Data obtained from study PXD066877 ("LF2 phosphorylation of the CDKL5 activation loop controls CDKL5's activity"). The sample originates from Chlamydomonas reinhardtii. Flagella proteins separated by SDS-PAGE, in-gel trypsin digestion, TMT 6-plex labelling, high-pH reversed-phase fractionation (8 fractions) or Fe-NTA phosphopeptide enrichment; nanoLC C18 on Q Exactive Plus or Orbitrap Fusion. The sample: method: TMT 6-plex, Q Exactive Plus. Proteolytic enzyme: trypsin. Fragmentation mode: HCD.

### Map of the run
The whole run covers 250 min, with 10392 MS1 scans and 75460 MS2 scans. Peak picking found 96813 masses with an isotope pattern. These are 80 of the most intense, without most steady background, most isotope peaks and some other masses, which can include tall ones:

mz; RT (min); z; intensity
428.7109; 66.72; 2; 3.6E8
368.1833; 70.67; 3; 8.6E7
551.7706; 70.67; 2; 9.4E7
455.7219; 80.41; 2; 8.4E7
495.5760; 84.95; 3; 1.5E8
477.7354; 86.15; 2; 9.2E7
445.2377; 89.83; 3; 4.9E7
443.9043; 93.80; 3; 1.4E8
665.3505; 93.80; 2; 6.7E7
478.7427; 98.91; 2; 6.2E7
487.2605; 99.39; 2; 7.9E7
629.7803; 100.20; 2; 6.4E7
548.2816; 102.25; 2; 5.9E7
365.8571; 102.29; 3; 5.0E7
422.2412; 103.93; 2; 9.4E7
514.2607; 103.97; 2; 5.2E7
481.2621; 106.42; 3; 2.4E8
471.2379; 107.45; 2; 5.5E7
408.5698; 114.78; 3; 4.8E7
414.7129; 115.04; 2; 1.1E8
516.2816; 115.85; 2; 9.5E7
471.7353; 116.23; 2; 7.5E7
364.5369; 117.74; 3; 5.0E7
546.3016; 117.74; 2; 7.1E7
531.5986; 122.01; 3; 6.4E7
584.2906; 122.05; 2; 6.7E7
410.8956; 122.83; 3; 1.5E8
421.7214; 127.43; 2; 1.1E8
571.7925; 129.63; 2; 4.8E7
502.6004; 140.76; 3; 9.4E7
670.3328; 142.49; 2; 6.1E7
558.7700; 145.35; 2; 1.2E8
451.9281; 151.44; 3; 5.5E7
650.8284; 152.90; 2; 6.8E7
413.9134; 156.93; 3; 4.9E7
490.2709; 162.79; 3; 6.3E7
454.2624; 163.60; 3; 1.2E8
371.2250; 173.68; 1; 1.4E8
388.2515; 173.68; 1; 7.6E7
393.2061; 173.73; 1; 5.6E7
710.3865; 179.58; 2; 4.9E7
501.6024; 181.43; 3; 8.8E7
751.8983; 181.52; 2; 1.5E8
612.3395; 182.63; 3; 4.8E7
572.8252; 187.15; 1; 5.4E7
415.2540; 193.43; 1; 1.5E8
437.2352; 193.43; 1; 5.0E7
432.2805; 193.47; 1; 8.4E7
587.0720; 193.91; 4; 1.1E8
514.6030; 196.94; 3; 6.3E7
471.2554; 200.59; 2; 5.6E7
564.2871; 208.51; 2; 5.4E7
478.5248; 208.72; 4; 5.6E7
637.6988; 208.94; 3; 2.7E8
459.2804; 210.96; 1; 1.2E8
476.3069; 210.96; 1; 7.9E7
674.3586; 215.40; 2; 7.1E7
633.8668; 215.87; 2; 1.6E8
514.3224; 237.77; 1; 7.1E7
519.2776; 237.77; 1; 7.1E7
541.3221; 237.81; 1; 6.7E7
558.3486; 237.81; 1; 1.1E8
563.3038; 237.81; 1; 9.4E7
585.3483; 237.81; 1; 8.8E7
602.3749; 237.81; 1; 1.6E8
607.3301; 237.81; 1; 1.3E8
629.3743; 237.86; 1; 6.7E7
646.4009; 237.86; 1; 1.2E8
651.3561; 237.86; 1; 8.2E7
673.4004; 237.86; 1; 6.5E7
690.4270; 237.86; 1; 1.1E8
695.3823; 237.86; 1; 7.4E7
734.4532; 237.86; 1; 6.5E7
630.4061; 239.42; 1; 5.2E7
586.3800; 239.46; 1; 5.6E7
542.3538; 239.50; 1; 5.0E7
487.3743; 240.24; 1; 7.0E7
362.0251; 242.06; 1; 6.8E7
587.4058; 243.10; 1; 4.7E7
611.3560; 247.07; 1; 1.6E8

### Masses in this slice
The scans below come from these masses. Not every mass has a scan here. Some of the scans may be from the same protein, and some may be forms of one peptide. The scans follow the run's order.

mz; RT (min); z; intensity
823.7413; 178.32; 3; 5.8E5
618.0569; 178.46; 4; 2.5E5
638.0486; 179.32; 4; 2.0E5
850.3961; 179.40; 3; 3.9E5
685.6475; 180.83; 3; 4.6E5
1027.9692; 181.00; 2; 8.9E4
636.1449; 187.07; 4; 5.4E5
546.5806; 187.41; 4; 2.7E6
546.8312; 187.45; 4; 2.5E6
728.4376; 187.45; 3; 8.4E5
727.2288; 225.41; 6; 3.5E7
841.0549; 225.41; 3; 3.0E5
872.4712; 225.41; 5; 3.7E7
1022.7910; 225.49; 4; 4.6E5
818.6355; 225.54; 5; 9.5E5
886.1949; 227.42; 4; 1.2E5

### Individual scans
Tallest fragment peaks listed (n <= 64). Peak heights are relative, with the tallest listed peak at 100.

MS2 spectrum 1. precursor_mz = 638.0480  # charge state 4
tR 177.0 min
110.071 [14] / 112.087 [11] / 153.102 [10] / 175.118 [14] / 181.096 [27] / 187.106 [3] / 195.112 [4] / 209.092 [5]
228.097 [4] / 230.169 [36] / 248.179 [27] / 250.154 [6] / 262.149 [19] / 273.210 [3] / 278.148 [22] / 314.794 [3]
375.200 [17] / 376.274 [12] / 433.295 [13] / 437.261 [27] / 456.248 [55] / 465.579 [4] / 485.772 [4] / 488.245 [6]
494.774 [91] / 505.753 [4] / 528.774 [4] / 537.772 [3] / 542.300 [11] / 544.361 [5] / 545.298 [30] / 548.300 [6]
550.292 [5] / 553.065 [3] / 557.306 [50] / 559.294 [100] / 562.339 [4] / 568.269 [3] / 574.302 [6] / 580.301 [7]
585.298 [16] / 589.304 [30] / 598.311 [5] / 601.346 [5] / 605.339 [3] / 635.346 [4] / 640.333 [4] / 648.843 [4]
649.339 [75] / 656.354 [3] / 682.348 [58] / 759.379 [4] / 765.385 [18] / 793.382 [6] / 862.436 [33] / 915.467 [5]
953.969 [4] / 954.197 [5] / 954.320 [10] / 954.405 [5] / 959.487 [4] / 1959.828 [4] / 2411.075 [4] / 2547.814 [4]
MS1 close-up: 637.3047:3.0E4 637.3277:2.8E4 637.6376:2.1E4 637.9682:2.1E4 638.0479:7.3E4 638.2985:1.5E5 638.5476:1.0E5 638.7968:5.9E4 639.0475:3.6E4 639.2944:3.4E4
Putative peptide: (+229.16)-GK(+229.16)GGDDEPT(+79.97)PPPT(+79.97)PPPESR
Conf.: 99%
Also possible: -
From: PF6 protein (CHLRE_10g434400v5, Q9ATK5)
Fragment ions:
  175.118 y1
  262.149 y2
  488.245 y4
  585.298 y5
  682.348 y6
  437.261 b5++
  494.774 b6++
  559.294 b7++
  568.269 y5-NH3
  765.385 y7-H3PO4
  862.436 y8-H3PO4
  959.487 y9-H3PO4
  528.774 y10-H3PO4++
  485.772 b6-H2O++
  550.292 b7-H2O++
  649.339 b9-H3PO4++
  195.112 int. PP
  112.087 imm(R-NH3)
  230.169 tag ion

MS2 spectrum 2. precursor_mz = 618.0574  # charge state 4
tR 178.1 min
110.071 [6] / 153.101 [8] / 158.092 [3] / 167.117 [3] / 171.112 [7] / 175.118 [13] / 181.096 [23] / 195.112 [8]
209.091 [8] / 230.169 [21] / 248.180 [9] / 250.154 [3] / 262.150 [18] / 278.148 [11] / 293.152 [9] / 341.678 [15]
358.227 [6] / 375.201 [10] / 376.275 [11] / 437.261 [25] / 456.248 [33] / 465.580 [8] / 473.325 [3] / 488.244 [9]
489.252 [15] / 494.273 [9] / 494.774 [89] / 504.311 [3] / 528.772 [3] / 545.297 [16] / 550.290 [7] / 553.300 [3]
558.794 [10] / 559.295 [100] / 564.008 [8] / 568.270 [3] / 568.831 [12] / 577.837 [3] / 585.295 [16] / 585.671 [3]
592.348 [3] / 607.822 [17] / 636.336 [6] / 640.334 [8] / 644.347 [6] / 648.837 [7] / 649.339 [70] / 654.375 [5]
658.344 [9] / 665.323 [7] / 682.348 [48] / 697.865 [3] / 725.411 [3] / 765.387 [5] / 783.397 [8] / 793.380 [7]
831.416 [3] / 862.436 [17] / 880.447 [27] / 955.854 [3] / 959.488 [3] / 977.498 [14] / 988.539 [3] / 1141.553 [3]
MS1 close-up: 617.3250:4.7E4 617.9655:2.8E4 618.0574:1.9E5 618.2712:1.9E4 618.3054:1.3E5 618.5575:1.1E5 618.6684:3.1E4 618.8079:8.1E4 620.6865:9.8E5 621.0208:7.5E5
Compared with scan 1, the neutral mass is about 79.96 Da lighter. Shared peaks include that scan's b5++, b6++, b7++, y1, y2, y4, y5 and y6.
Putative peptide: (+229.16)-GK(+229.16)GGDDEPT(+79.97)PPPTPPPESR
Conf.: 99%
Also possible: -
From: PF6 protein (CHLRE_10g434400v5, Q9ATK5)
Fragment ions:
  175.118 y1
  262.150 y2
  488.244 y4
  585.295 y5
  293.152 y5++
  682.348 y6
  341.678 y6++
  783.397 y7
  880.447 y8
  977.498 y9
  489.252 y9++
  437.261 b5++
  988.539 b6
  494.774 b6++
  559.295 b7++
  607.822 b8++
  158.092 y1-NH3
  568.270 y5-NH3
  665.323 y6-NH3
  765.387 y7-H2O
  862.436 y8-H2O
  959.488 y9-H2O
  528.772 y10-H2O++
  550.290 b7-H2O++
  649.339 b9-H3PO4++
  697.865 b10-H3PO4++
  167.117 int. PP-CO
  195.112 int. PP
  230.169 tag ion

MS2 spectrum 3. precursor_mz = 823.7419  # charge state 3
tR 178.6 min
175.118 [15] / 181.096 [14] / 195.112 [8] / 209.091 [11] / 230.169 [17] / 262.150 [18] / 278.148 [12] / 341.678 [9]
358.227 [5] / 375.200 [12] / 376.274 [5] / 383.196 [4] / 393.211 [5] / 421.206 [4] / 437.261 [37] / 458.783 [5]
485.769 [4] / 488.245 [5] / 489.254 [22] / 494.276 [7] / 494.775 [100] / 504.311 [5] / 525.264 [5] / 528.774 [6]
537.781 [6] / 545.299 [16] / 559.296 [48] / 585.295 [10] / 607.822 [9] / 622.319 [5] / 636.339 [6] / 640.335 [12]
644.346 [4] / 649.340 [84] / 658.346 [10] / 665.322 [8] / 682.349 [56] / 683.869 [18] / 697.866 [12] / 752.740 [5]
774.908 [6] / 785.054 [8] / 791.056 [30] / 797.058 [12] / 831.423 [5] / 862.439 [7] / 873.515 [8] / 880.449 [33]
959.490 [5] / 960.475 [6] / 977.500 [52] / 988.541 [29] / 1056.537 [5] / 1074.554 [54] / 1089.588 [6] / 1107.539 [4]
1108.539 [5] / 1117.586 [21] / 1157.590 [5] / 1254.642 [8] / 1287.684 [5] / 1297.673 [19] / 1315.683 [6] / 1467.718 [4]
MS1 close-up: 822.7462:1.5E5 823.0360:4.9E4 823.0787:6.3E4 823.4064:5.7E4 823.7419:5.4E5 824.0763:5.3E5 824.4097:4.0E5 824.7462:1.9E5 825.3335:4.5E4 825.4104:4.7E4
The same neutral mass as scan 2, at another charge. Recurring here: that scan's y2, y4, y5, y6, y6++, y8, y9 and y9++.
Putative peptide: (+229.16)-GK(+229.16)GGDDEPT(+79.97)PPPTPPPESR
Conf.: 99%
Also possible: -
From: PF6 protein (CHLRE_10g434400v5, Q9ATK5)
Fragment ions:
  175.118 y1
  262.150 y2
  488.245 y4
  585.295 y5
  682.349 y6
  341.678 y6++
  880.449 y8
  977.500 y9
  489.254 y9++
  1074.554 y10
  537.781 y10++
  873.515 b5
  437.261 b5++
  988.541 b6
  494.775 b6++
  1117.586 b7
  559.296 b7++
  607.822 b8++
  665.322 y6-NH3
  383.196 y7-H2O++
  862.439 y8-H2O
  959.490 y9-H2O
  960.475 y9-NH3
  1056.537 y10-H2O
  528.774 y10-H2O++
  1157.590 y11-H3PO4
  1254.642 y12-H3PO4
  485.769 b6-H2O++
  1297.673 b9-H3PO4
  649.340 b9-H3PO4++
  697.866 b10-H3PO4++
  1089.588 a7
  195.112 int. PP
  393.211 int. PPPT
  421.206 int. PPPE
  230.169 tag ion

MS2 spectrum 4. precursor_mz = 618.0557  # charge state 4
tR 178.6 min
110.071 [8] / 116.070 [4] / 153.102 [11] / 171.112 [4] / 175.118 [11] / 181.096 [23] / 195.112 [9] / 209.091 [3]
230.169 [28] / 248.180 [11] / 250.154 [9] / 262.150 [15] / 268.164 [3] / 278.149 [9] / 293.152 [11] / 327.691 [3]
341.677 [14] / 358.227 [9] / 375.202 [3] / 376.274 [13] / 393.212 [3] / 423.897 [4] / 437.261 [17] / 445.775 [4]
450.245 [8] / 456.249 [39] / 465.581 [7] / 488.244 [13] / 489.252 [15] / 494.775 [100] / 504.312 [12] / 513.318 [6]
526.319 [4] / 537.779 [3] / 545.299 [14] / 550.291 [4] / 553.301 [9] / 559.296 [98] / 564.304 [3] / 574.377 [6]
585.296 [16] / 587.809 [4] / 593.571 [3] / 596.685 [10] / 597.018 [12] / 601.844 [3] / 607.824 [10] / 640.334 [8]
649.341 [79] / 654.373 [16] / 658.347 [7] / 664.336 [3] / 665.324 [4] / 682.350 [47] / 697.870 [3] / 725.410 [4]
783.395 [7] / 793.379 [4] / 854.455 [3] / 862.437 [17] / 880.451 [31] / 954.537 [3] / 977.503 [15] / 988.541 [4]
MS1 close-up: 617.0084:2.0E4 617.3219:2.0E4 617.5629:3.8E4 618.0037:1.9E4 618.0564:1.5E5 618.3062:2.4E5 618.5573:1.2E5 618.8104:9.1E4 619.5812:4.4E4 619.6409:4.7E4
Same precursor as scan 2. The peaks in common include scan 2's y5, y5++, y6, y6++, y7, y8, y9 and y9++.
Putative peptide: (+229.16)-GK(+229.16)GGDDEPT(+79.97)PPPTPPPESR
Conf.: 99%
Also possible: -
From: PF6 protein (CHLRE_10g434400v5, Q9ATK5)
Fragment ions:
  175.118 y1
  262.150 y2
  488.244 y4
  585.296 y5
  293.152 y5++
  682.350 y6
  341.677 y6++
  783.395 y7
  880.451 y8
  977.503 y9
  489.252 y9++
  537.779 y10++
  437.261 b5++
  988.541 b6
  494.775 b6++
  559.296 b7++
  607.824 b8++
  664.336 y6-H2O
  665.324 y6-NH3
  862.437 y8-H2O
  550.291 b7-H2O++
  649.341 b9-H3PO4++
  697.870 b10-H3PO4++
  195.112 int. PP
  393.212 int. PPPT
  230.169 tag ion

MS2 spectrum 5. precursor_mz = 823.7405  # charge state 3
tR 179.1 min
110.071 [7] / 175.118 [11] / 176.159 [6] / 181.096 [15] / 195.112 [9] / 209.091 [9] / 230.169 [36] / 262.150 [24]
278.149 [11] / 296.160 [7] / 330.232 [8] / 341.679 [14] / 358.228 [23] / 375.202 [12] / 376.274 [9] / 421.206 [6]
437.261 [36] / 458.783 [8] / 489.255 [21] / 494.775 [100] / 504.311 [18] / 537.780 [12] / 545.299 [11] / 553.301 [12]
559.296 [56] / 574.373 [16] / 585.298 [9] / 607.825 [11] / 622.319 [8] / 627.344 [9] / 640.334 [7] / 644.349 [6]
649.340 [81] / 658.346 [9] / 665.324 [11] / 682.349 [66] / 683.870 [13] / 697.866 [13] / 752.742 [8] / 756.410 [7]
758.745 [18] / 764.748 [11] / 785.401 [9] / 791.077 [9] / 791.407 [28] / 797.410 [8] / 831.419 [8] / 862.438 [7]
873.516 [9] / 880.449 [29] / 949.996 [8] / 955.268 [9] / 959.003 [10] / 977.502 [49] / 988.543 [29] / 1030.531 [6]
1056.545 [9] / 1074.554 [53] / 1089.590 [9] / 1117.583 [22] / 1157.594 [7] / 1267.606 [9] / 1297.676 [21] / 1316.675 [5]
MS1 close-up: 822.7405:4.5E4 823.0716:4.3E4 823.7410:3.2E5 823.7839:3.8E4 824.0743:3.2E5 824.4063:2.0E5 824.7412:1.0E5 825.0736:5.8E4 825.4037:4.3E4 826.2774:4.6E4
The same neutral mass as scan 2, at another charge. The peaks in common include that scan's y1, y2, y5, y6, y6++, y8, y9 and y9++.
Putative peptide: (+229.16)-GK(+229.16)GGDDEPT(+79.97)PPPTPPPESR
Conf.: 99%
Also possible: -
From: PF6 protein (CHLRE_10g434400v5, Q9ATK5)
Fragment ions:
  175.118 y1
  262.150 y2
  585.298 y5
  682.349 y6
  341.679 y6++
  880.449 y8
  977.502 y9
  489.255 y9++
  1074.554 y10
  537.780 y10++
  873.516 b5
  437.261 b5++
  988.543 b6
  494.775 b6++
  1117.583 b7
  559.296 b7++
  607.825 b8++
  665.324 y6-NH3
  862.438 y8-H2O
  1056.545 y10-H2O
  1157.594 y11-H3PO4
  1297.676 b9-H3PO4
  649.340 b9-H3PO4++
  697.866 b10-H3PO4++
  1089.590 a7
  791.077 p-H3PO4+++
  195.112 int. PP
  278.149 int. PPT-H2O
  296.160 int. PPT
  421.206 int. PPPE
  230.169 tag ion

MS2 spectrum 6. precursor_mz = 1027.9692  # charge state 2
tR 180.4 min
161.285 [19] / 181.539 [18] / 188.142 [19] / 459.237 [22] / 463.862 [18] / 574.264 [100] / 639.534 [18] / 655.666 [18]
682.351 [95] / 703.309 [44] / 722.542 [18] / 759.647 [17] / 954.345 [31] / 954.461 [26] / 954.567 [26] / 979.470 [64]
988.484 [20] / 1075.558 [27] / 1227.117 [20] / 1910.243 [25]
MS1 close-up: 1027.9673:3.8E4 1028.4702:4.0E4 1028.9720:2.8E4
Relative to scan 5, the neutral mass is about 414.28 Da lighter. The peaks in common include that scan's y6. Moved by the same mass: scan 5's b5 to 459.237 (b3 here), b6 to 574.264 (b4 here), b7 to 703.309 (b5 here).
Putative peptide: (+229.16)-GGDDEPTPPPT(+79.97)PPPESR
Conf.: 55%
Also possible: (+229.16)-GGDDEPT(+79.97)PPPTPPPESR (35%)
From: PF6 protein (CHLRE_10g434400v5, Q9ATK5)
Fragment ions (top candidate):
  682.351 y6
  459.237 b3
  574.264 b4
  703.309 b5

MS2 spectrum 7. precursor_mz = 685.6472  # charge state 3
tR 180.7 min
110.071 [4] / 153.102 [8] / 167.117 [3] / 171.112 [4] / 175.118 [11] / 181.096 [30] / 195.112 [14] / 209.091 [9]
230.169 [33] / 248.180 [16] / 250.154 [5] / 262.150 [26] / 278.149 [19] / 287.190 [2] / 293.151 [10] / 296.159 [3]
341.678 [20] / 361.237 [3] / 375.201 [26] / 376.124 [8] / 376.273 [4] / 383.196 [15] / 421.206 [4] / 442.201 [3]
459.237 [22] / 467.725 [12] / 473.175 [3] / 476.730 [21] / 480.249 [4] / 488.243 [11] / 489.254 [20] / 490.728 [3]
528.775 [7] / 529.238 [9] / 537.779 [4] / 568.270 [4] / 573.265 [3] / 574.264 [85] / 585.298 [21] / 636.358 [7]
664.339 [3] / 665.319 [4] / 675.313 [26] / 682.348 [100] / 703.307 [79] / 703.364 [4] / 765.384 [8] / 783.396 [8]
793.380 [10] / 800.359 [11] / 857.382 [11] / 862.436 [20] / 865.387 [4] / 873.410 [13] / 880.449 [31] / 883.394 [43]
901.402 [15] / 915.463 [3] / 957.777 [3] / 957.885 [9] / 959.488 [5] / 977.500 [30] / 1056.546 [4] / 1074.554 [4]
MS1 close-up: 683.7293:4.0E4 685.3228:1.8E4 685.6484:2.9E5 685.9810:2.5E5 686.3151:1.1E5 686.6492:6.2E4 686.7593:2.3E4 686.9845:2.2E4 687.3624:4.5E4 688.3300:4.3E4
Relative to scan 4, the neutral mass is about 414.27 Da lighter. Recurring here: that scan's y5++, y6, y6++, y7, y8, y9, y9++ and y10++. Moved by the same mass: scan 4's b6 to 574.264 (b4 here).
Putative peptide: (+229.16)-GGDDEPT(+79.97)PPPTPPPESR
Conf.: 99%
Also possible: -
From: PF6 protein (CHLRE_10g434400v5, Q9ATK5)
Fragment ions:
  175.118 y1
  262.150 y2
  488.243 y4
  585.298 y5
  293.151 y5++
  682.348 y6
  341.678 y6++
  783.396 y7
  880.449 y8
  977.500 y9
  489.254 y9++
  1074.554 y10
  537.779 y10++
  287.190 b1
  459.237 b3
  574.264 b4
  703.307 b5
  800.359 b6
  568.270 y5-NH3
  664.339 y6-H2O
  665.319 y6-NH3
  765.384 y7-H2O
  383.196 y7-H2O++
  862.436 y8-H2O
  959.488 y9-H2O
  480.249 y9-H2O++
  1056.546 y10-H2O
  528.775 y10-H2O++
  883.394 b7-H3PO4
  675.313 a5
  167.117 int. PP-CO
  195.112 int. PP
  278.149 int. PPT-H2O
  296.159 int. PPT
  376.124 int. PT(+79.97)P
  421.206 int. PPPE
  473.175 int. PT(+79.97)PP
  230.169 tag ion

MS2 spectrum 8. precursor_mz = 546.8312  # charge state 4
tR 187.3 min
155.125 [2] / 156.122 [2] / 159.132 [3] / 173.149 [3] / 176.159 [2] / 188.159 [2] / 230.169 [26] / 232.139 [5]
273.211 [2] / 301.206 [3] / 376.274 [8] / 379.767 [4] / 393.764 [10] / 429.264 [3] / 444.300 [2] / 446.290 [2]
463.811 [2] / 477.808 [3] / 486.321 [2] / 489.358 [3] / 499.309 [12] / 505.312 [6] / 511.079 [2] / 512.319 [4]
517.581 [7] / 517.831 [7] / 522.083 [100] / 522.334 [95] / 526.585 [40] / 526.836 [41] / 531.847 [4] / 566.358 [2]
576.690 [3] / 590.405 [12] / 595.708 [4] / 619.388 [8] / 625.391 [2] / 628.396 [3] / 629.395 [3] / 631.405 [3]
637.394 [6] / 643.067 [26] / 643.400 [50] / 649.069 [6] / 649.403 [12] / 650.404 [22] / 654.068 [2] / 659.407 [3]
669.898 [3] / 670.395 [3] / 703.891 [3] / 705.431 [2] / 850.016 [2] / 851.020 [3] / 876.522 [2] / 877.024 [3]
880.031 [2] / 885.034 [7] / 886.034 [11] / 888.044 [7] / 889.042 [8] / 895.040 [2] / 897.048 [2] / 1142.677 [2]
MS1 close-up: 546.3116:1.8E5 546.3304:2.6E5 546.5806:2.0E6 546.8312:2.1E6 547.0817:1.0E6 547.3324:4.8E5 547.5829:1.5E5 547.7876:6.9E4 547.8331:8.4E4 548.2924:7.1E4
Putative peptide: (+229.16)-AGAK(+229.16)PAS(+79.97)K(+229.16)DTLK(+229.16) with an M+1 precursor
Conf.: 99%
Also possible: -
From: PF6 protein (CHLRE_10g434400v5, Q9ATK5)
Fragment ions:
  376.274 y1
  489.358 y2
  590.405 y3
  705.431 y4
  531.847 y5++
  301.206 b1
  429.264 b3
  393.764 b4++
  477.808 b6++
  566.358 y6-H3PO4++
  650.404 y8-H3PO4++
  512.319 b7-H3PO4++
  273.211 a1
  522.083 p-H3PO4++++
  486.321 int. GAK(+229.16)
  230.169 tag ion
  522.334 p-H3PO4++++ M+1

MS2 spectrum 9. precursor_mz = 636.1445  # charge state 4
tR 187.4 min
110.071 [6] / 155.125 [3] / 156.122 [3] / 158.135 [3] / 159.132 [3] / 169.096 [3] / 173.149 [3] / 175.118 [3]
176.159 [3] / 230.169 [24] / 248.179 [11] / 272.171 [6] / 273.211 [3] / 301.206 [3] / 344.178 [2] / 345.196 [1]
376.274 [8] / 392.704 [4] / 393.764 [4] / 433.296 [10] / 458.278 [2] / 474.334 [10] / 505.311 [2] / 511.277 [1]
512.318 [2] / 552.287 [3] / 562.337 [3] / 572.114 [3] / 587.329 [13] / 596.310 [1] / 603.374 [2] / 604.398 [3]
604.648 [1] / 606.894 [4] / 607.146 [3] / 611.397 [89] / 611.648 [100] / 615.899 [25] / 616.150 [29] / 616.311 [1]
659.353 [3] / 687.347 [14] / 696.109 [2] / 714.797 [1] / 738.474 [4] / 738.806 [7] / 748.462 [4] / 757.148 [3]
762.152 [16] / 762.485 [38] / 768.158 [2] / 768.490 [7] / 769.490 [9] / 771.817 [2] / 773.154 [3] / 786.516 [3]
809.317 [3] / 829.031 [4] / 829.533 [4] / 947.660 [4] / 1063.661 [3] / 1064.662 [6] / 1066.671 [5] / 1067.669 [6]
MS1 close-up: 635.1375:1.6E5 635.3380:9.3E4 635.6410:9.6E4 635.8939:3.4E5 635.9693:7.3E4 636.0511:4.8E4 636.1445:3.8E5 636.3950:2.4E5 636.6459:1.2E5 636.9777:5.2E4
Putative peptide: (+229.16)-AGAK(+229.16)PAS(+79.97)K(+229.16)DTLK(+229.16)K(+229.16) with an M+1 precursor
Conf.: 65%
Also possible: -
From: PF6 protein (CHLRE_10g434400v5, Q9ATK5), if the peptide is right
Fragment ions:
  376.274 y1
  947.660 y4
  474.334 y4++
  301.206 b1
  786.516 b4
  393.764 b4++
  829.031 y9-H3PO4++
  769.490 b4-NH3
  512.318 b7-H3PO4++
  748.462 b9-H3PO4++
  273.211 a1
  611.397 p-H3PO4++++
  230.169 tag ion
  611.648 p-H3PO4++++ M+1
  829.533 y9-H3PO4++ M+1

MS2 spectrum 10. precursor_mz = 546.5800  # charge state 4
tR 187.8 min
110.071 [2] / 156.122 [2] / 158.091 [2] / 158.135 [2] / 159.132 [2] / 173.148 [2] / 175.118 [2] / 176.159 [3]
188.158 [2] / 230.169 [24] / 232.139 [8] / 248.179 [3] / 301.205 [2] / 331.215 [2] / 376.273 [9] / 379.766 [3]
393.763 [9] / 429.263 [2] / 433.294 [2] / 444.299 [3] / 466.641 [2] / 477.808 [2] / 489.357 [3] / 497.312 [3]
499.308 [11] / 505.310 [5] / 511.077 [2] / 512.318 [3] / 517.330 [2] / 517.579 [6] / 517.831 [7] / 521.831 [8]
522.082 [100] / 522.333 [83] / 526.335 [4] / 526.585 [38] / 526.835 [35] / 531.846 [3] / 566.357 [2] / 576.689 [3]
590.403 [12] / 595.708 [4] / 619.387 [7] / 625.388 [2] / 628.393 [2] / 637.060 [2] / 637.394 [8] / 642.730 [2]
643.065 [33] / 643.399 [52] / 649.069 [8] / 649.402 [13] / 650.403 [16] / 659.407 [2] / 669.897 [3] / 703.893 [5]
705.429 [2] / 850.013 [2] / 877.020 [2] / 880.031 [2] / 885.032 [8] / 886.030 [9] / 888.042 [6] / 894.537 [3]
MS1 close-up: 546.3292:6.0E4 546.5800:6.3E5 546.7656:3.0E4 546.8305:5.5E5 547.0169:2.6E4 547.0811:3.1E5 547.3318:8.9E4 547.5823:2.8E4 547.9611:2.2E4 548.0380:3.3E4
Putative peptide: (+229.16)-AGAK(+229.16)PAS(+79.97)K(+229.16)DTLK(+229.16)
Conf.: 99%
Also possible: -
From: PF6 protein (CHLRE_10g434400v5, Q9ATK5)
Fragment ions:
  376.273 y1
  489.357 y2
  590.403 y3
  705.429 y4
  531.846 y5++
  301.205 b1
  429.263 b3
  393.763 b4++
  477.808 b6++
  566.357 y6-H3PO4++
  650.403 y8-H3PO4++
  512.318 b7-H3PO4++
  522.082 p-H3PO4++++
  230.169 tag ion
  522.333 p-H3PO4++++ M+1

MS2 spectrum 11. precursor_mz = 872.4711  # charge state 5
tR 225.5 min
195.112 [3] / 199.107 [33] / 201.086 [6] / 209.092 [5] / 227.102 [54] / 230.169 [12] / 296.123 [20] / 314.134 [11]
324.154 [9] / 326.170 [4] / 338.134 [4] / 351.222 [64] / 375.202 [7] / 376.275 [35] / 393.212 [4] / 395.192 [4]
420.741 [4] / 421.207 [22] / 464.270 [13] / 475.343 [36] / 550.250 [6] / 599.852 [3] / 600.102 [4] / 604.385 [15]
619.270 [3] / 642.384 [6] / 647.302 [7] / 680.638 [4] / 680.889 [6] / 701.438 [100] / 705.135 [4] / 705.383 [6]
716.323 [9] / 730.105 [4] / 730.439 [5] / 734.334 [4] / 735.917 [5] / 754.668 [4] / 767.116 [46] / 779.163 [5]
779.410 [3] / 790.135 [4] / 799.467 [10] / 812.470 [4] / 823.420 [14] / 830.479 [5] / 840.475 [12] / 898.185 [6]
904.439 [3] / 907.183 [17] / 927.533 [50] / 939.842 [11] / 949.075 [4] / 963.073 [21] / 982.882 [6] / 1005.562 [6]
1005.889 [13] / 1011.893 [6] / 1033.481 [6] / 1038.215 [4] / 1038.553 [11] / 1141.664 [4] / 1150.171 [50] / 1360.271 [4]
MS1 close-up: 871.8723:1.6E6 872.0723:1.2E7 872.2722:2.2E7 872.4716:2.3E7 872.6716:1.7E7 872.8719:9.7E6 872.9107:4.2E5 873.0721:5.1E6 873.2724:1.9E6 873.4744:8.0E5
Putative peptide: (+229.16)-LREPDEGSK(+229.16)PK(+229.16)PPPT(+79.97)PPPEPESVAEPEPEVK(+229.16) with an M+2 precursor
Conf.: 90%
Also possible: -
From: PF6 protein (CHLRE_10g434400v5, Q9ATK5)
Fragment ions:
  376.275 y1
  475.343 y2
  604.385 y3
  701.438 y4
  351.222 y4++
  830.479 y5
  927.533 y6
  464.270 y6++
  840.475 b5
  420.741 b5++
  735.917 b9++
  963.073 b11++
  642.384 b11+++
  939.842 b19+++
  812.470 y5-H2O
  1150.171 b15-H3PO4++
  1360.271 b19-H3PO4++
  195.112 int. PP
  199.107 int. EP-CO
  201.086 int. AE
  209.092 int. EP-H2O
  227.102 int. EP
  296.123 int. PES-H2O
  314.134 int. PES
  324.154 int. PPE
  326.170 int. PEV
  421.207 int. PPPE
  550.250 int. PPEPE
  647.302 int. PPPEPE
  230.169 tag ion

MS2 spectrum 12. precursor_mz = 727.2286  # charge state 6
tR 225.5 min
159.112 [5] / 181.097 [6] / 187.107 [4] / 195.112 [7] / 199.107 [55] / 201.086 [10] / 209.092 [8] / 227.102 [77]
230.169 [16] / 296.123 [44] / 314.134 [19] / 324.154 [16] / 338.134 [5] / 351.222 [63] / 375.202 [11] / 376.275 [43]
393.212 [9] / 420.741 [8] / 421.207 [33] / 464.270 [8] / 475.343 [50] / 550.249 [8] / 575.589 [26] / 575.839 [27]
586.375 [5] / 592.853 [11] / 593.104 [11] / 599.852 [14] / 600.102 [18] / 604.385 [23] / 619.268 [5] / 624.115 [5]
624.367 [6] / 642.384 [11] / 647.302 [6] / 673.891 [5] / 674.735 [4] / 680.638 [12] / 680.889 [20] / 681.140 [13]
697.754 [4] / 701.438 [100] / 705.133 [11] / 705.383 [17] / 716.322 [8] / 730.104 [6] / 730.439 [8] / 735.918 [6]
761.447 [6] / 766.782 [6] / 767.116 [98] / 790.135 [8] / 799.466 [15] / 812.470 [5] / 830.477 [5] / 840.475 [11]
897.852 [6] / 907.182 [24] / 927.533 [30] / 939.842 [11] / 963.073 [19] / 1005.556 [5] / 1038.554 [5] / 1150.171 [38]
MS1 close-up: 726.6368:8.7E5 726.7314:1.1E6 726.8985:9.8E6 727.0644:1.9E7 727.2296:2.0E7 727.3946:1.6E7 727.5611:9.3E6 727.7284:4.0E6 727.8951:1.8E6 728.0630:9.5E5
Putative peptide: (+229.16)-LREPDEGSK(+229.16)PK(+229.16)PPPT(+79.97)PPPEPESVAEPEPEVK(+229.16) with an M+2 precursor
Conf.: 85%
Also possible: (+229.16)-LREPDEGSK(+229.16)PK(+229.16)PPPTPPPEPES(+79.97)VAEPEPEVK(+229.16) with an M+2 precursor (5%)
From: PF6 protein (CHLRE_10g434400v5, Q9ATK5)
Fragment ions (top candidate):
  376.275 y1
  475.343 y2
  604.385 y3
  701.438 y4
  351.222 y4++
  830.477 y5
  927.533 y6
  464.270 y6++
  840.475 b5
  420.741 b5++
  735.918 b9++
  963.073 b11++
  642.384 b11+++
  674.735 b12+++
  939.842 b19+++
  586.375 y3-H2O
  812.470 y5-H2O
  1150.171 b15-H3PO4++
  296.123 int. PES-H2O
  314.134 int. PES
  324.154 int. PPE
  421.207 int. PPPE
  550.249 int. PPEPE
  647.302 int. PPPEPE
  230.169 tag ion

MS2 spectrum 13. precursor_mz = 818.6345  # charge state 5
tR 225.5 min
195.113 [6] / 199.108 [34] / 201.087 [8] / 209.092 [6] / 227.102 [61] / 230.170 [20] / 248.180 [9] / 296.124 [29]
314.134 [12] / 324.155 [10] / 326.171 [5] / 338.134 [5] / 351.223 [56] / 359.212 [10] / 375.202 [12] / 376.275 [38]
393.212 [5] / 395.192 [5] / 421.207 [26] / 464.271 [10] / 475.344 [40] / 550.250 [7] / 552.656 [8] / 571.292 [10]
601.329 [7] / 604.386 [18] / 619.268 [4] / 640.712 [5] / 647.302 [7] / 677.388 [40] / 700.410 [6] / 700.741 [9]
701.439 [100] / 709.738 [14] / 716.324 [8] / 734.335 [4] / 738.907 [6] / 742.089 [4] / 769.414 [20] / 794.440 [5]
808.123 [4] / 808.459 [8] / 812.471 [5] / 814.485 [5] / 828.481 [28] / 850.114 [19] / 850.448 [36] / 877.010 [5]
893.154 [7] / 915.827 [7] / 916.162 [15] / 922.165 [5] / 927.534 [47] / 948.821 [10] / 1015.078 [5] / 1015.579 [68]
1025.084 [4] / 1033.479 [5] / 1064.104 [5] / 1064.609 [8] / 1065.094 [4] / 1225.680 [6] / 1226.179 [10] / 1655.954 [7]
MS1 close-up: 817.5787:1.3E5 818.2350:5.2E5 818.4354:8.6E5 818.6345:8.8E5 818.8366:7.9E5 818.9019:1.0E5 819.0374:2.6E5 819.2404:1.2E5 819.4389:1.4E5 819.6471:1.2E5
Putative peptide: (+229.16)-EPDEGSK(+229.16)PK(+229.16)PPPT(+79.97)PPPEPESVAEPEPEVK(+229.16) with an M+2 precursor
Conf.: 90%
Also possible: -
From: PF6 protein (CHLRE_10g434400v5, Q9ATK5)
Fragment ions:
  376.275 y1
  475.344 y2
  604.386 y3
  701.439 y4
  351.223 y4++
  927.534 y6
  464.271 y6++
  359.212 b1
  571.292 b3
  601.329 b7++
  1655.954 b9
  828.481 b9++
  552.656 b9+++
  877.010 b10++
  850.114 b17+++
  812.471 y5-H2O
  1015.579 b13-H3PO4++
  1064.104 b14-H3PO4++
  1225.680 b17-H3PO4++
  195.113 int. PP
  199.108 int. PE-CO
  201.087 int. AE
  209.092 int. PE-H2O
  227.102 int. PE
  296.124 int. PES-H2O
  314.134 int. PES
  324.155 int. PPE
  326.171 int. PEV
  421.207 int. PPPE
  550.250 int. PPEPE
  647.302 int. PPPEPE
  230.170 tag ion
  850.448 b17+++ M+1
  1064.609 b14-H3PO4++ M+1
  1226.179 b17-H3PO4++ M+1

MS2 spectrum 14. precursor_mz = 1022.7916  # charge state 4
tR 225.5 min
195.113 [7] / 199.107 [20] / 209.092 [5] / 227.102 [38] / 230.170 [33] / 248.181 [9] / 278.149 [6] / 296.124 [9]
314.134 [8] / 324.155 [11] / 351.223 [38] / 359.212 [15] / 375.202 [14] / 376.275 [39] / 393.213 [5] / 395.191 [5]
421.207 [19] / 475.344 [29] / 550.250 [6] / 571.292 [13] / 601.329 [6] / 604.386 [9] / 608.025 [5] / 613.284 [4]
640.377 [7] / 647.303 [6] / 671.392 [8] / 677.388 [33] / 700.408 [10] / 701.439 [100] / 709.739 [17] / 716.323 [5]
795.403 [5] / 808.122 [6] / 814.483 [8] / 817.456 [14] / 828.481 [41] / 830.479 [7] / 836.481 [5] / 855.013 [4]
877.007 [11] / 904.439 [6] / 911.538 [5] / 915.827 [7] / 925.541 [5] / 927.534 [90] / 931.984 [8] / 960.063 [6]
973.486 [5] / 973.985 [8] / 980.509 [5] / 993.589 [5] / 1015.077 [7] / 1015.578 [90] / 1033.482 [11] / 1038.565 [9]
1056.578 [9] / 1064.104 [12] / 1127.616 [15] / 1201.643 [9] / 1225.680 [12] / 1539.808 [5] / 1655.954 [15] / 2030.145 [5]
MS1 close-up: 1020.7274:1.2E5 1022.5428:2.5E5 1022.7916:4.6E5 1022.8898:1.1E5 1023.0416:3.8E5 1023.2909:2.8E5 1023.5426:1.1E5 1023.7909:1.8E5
Putative peptide: (+229.16)-EPDEGSK(+229.16)PK(+229.16)PPPT(+79.97)PPPEPESVAEPEPEVK(+229.16) with an M+1 precursor
Conf.: 99%
Also possible: -
From: PF6 protein (CHLRE_10g434400v5, Q9ATK5)
Fragment ions:
  376.275 y1
  475.344 y2
  604.386 y3
  701.439 y4
  351.223 y4++
  830.479 y5
  927.534 y6
  1056.578 y7
  1127.616 y8
  1539.808 y12
  931.984 y15++
  980.509 y16++
  359.212 b1
  571.292 b3
  1201.643 b7
  601.329 b7++
  1655.954 b9
  828.481 b9++
  877.007 b10++
  925.541 b11++
  1038.565 y7-H2O
  2030.145 b13-H3PO4
  1015.578 b13-H3PO4++
  1064.104 b14-H3PO4++
  1225.680 b17-H3PO4++
  195.113 int. PP
  199.107 int. PE-CO
  209.092 int. PE-H2O
  227.102 int. PE
  296.124 int. PES-H2O
  314.134 int. PES
  324.155 int. PPE
  421.207 int. PPPE
  550.250 int. PPEPE
  613.284 int. PESVAE
  647.303 int. PPPEPE
  230.170 tag ion

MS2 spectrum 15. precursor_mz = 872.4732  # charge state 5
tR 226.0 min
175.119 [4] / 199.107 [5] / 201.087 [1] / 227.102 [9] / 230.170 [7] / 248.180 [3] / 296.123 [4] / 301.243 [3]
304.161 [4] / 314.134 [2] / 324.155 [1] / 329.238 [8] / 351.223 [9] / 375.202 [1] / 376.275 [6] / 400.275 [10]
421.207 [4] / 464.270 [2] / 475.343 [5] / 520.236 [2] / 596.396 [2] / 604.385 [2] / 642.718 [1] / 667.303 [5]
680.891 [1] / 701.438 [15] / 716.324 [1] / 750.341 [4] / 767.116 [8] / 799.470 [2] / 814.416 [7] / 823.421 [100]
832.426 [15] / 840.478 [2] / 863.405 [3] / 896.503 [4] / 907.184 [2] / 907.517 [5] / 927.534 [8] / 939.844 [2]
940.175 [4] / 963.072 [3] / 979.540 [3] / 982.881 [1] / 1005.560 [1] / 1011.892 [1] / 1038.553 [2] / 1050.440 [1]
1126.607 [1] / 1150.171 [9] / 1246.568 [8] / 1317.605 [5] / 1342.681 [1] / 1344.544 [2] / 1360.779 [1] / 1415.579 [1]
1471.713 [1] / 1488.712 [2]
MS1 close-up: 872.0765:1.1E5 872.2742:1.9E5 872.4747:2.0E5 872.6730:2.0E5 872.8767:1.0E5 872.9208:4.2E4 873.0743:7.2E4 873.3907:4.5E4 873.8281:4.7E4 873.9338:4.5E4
Putative peptide: (+229.16)-LREPDEGSK(+229.16)PK(+229.16)PPPT(+79.97)PPPEPESVAEPEPEVK(+229.16) with an M+2 precursor
Conf.: 75%
Also possible: (+229.16)-LREPDEGS(+79.97)K(+229.16)PK(+229.16)PPPTPPPEPESVAEPEPEVK(+229.16) with an M+2 precursor (5%); (+229.16)-LREPDEGSK(+229.16)PK(+229.16)PPPTPPPEPES(+79.97)VAEPEPEVK(+229.16) with an M+2 precursor (5%)
From: PF6 protein (CHLRE_10g434400v5, Q9ATK5)
Fragment ions (top candidate):
  376.275 y1
  475.343 y2
  604.385 y3
  701.438 y4
  351.223 y4++
  927.534 y6
  464.270 y6++
  840.478 b5
  963.072 b11++
  939.844 b19+++
  1150.171 b15-H3PO4++
  296.123 int. PES-H2O
  314.134 int. PES
  324.155 int. PPE
  421.207 int. PPPE
  230.170 tag ion
  940.175 b19+++ M+1

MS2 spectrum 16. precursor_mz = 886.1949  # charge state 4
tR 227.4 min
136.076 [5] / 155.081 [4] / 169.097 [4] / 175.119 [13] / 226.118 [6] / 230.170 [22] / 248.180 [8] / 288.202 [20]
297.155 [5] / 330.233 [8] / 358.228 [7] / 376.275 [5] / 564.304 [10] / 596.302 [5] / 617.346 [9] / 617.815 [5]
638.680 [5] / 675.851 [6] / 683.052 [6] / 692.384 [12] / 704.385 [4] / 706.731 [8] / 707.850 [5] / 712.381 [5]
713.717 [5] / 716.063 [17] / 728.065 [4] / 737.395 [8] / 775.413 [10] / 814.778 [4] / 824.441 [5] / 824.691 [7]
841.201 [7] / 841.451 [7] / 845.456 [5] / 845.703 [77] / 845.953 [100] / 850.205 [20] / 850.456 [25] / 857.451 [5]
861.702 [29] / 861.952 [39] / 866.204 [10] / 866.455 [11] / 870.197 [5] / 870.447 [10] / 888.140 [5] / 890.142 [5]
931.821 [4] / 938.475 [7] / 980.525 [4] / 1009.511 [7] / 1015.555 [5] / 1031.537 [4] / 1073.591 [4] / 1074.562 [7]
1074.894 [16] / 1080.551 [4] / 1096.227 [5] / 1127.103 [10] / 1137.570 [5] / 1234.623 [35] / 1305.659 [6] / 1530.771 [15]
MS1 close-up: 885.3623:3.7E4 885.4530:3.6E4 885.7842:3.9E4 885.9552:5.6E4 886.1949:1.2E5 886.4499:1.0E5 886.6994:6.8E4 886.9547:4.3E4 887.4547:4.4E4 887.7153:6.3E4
Putative peptide: (+229.16)-QM(+15.99)AAESTARPGS(+79.97)AAK(+229.16)PGAAPGAAYGMAVELR
Conf.: 85%
Also possible: -
From: PF6 protein (CHLRE_10g434400v5, Q9ATK5)
Fragment ions:
  175.119 y1
  288.202 y2
  775.413 y7
  938.475 y8
  1009.511 y9
  1080.551 y10
  1137.570 y11
  1234.623 y12
  617.815 y12++
  1305.659 y13
  1530.771 y16
  1015.555 y19++
  358.228 b1
  596.302 b9++
  1127.103 y22-H3PO4++
  712.381 b5-CH4SO
  707.850 b12-H3PO4++
  330.233 a1
  861.702 p-H3PO4++++
  870.197 p-CH4SO++++
  226.118 int. PGA
  297.155 int. PGAA
  136.076 imm(Y)
  230.170 tag ion
  861.952 p-H3PO4++++ M+1
  870.447 p-CH4SO++++ M+1

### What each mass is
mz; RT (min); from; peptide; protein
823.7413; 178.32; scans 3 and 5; (+229.16)-GK(+229.16)GGDDEPT(+79.97)PPPTPPPESR; PF6 protein (Q9ATK5)
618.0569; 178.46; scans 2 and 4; (+229.16)-GK(+229.16)GGDDEPT(+79.97)PPPTPPPESR; PF6 protein (Q9ATK5)
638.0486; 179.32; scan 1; (+229.16)-GK(+229.16)GGDDEPT(+79.97)PPPT(+79.97)PPPESR; PF6 protein (Q9ATK5)
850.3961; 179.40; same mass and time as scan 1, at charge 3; (+229.16)-GK(+229.16)GGDDEPT(+79.97)PPPT(+79.97)PPPESR; PF6 protein (Q9ATK5)
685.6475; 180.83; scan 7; (+229.16)-GGDDEPT(+79.97)PPPTPPPESR; PF6 protein (Q9ATK5)
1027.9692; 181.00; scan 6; (+229.16)-GGDDEPTPPPT(+79.97)PPPESR (site uncertain); PF6 protein (Q9ATK5)
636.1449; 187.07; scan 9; (+229.16)-AGAK(+229.16)PAS(+79.97)K(+229.16)DTLK(+229.16)K(+229.16) with an M+1 precursor (uncertain); PF6 protein (Q9ATK5), if the peptide is right
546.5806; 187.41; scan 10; (+229.16)-AGAK(+229.16)PAS(+79.97)K(+229.16)DTLK(+229.16); PF6 protein (Q9ATK5)
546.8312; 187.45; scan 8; (+229.16)-AGAK(+229.16)PAS(+79.97)K(+229.16)DTLK(+229.16) with an M+1 precursor; PF6 protein (Q9ATK5)
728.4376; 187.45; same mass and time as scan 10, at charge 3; (+229.16)-AGAK(+229.16)PAS(+79.97)K(+229.16)DTLK(+229.16); PF6 protein (Q9ATK5)
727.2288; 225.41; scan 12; (+229.16)-LREPDEGSK(+229.16)PK(+229.16)PPPT(+79.97)PPPEPESVAEPEPEVK(+229.16) with an M+2 precursor (site uncertain); PF6 protein (Q9ATK5)
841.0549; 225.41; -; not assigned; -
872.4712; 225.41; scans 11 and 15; (+229.16)-LREPDEGSK(+229.16)PK(+229.16)PPPT(+79.97)PPPEPESVAEPEPEVK(+229.16) with an M+2 precursor; PF6 protein (Q9ATK5)
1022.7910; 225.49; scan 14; (+229.16)-EPDEGSK(+229.16)PK(+229.16)PPPT(+79.97)PPPEPESVAEPEPEVK(+229.16) with an M+1 precursor; PF6 protein (Q9ATK5)
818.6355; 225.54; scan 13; (+229.16)-EPDEGSK(+229.16)PK(+229.16)PPPT(+79.97)PPPEPESVAEPEPEVK(+229.16) with an M+2 precursor; PF6 protein (Q9ATK5)
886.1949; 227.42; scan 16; (+229.16)-QM(+15.99)AAESTARPGS(+79.97)AAK(+229.16)PGAAPGAAYGMAVELR; PF6 protein (Q9ATK5)

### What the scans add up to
- Scans 1, 2, 3, 4, 5, 6, 7, 8, 10, 11, 12, 13, 14, 15 and 16: 6 peptides of PF6 protein (CHLRE_10g434400v5, Q9ATK5). These scans cover residues 1194-1224, 1230-1241, 1247-1265 and 1651-1681 of its 2301 residues. Scan 9 may belong here too.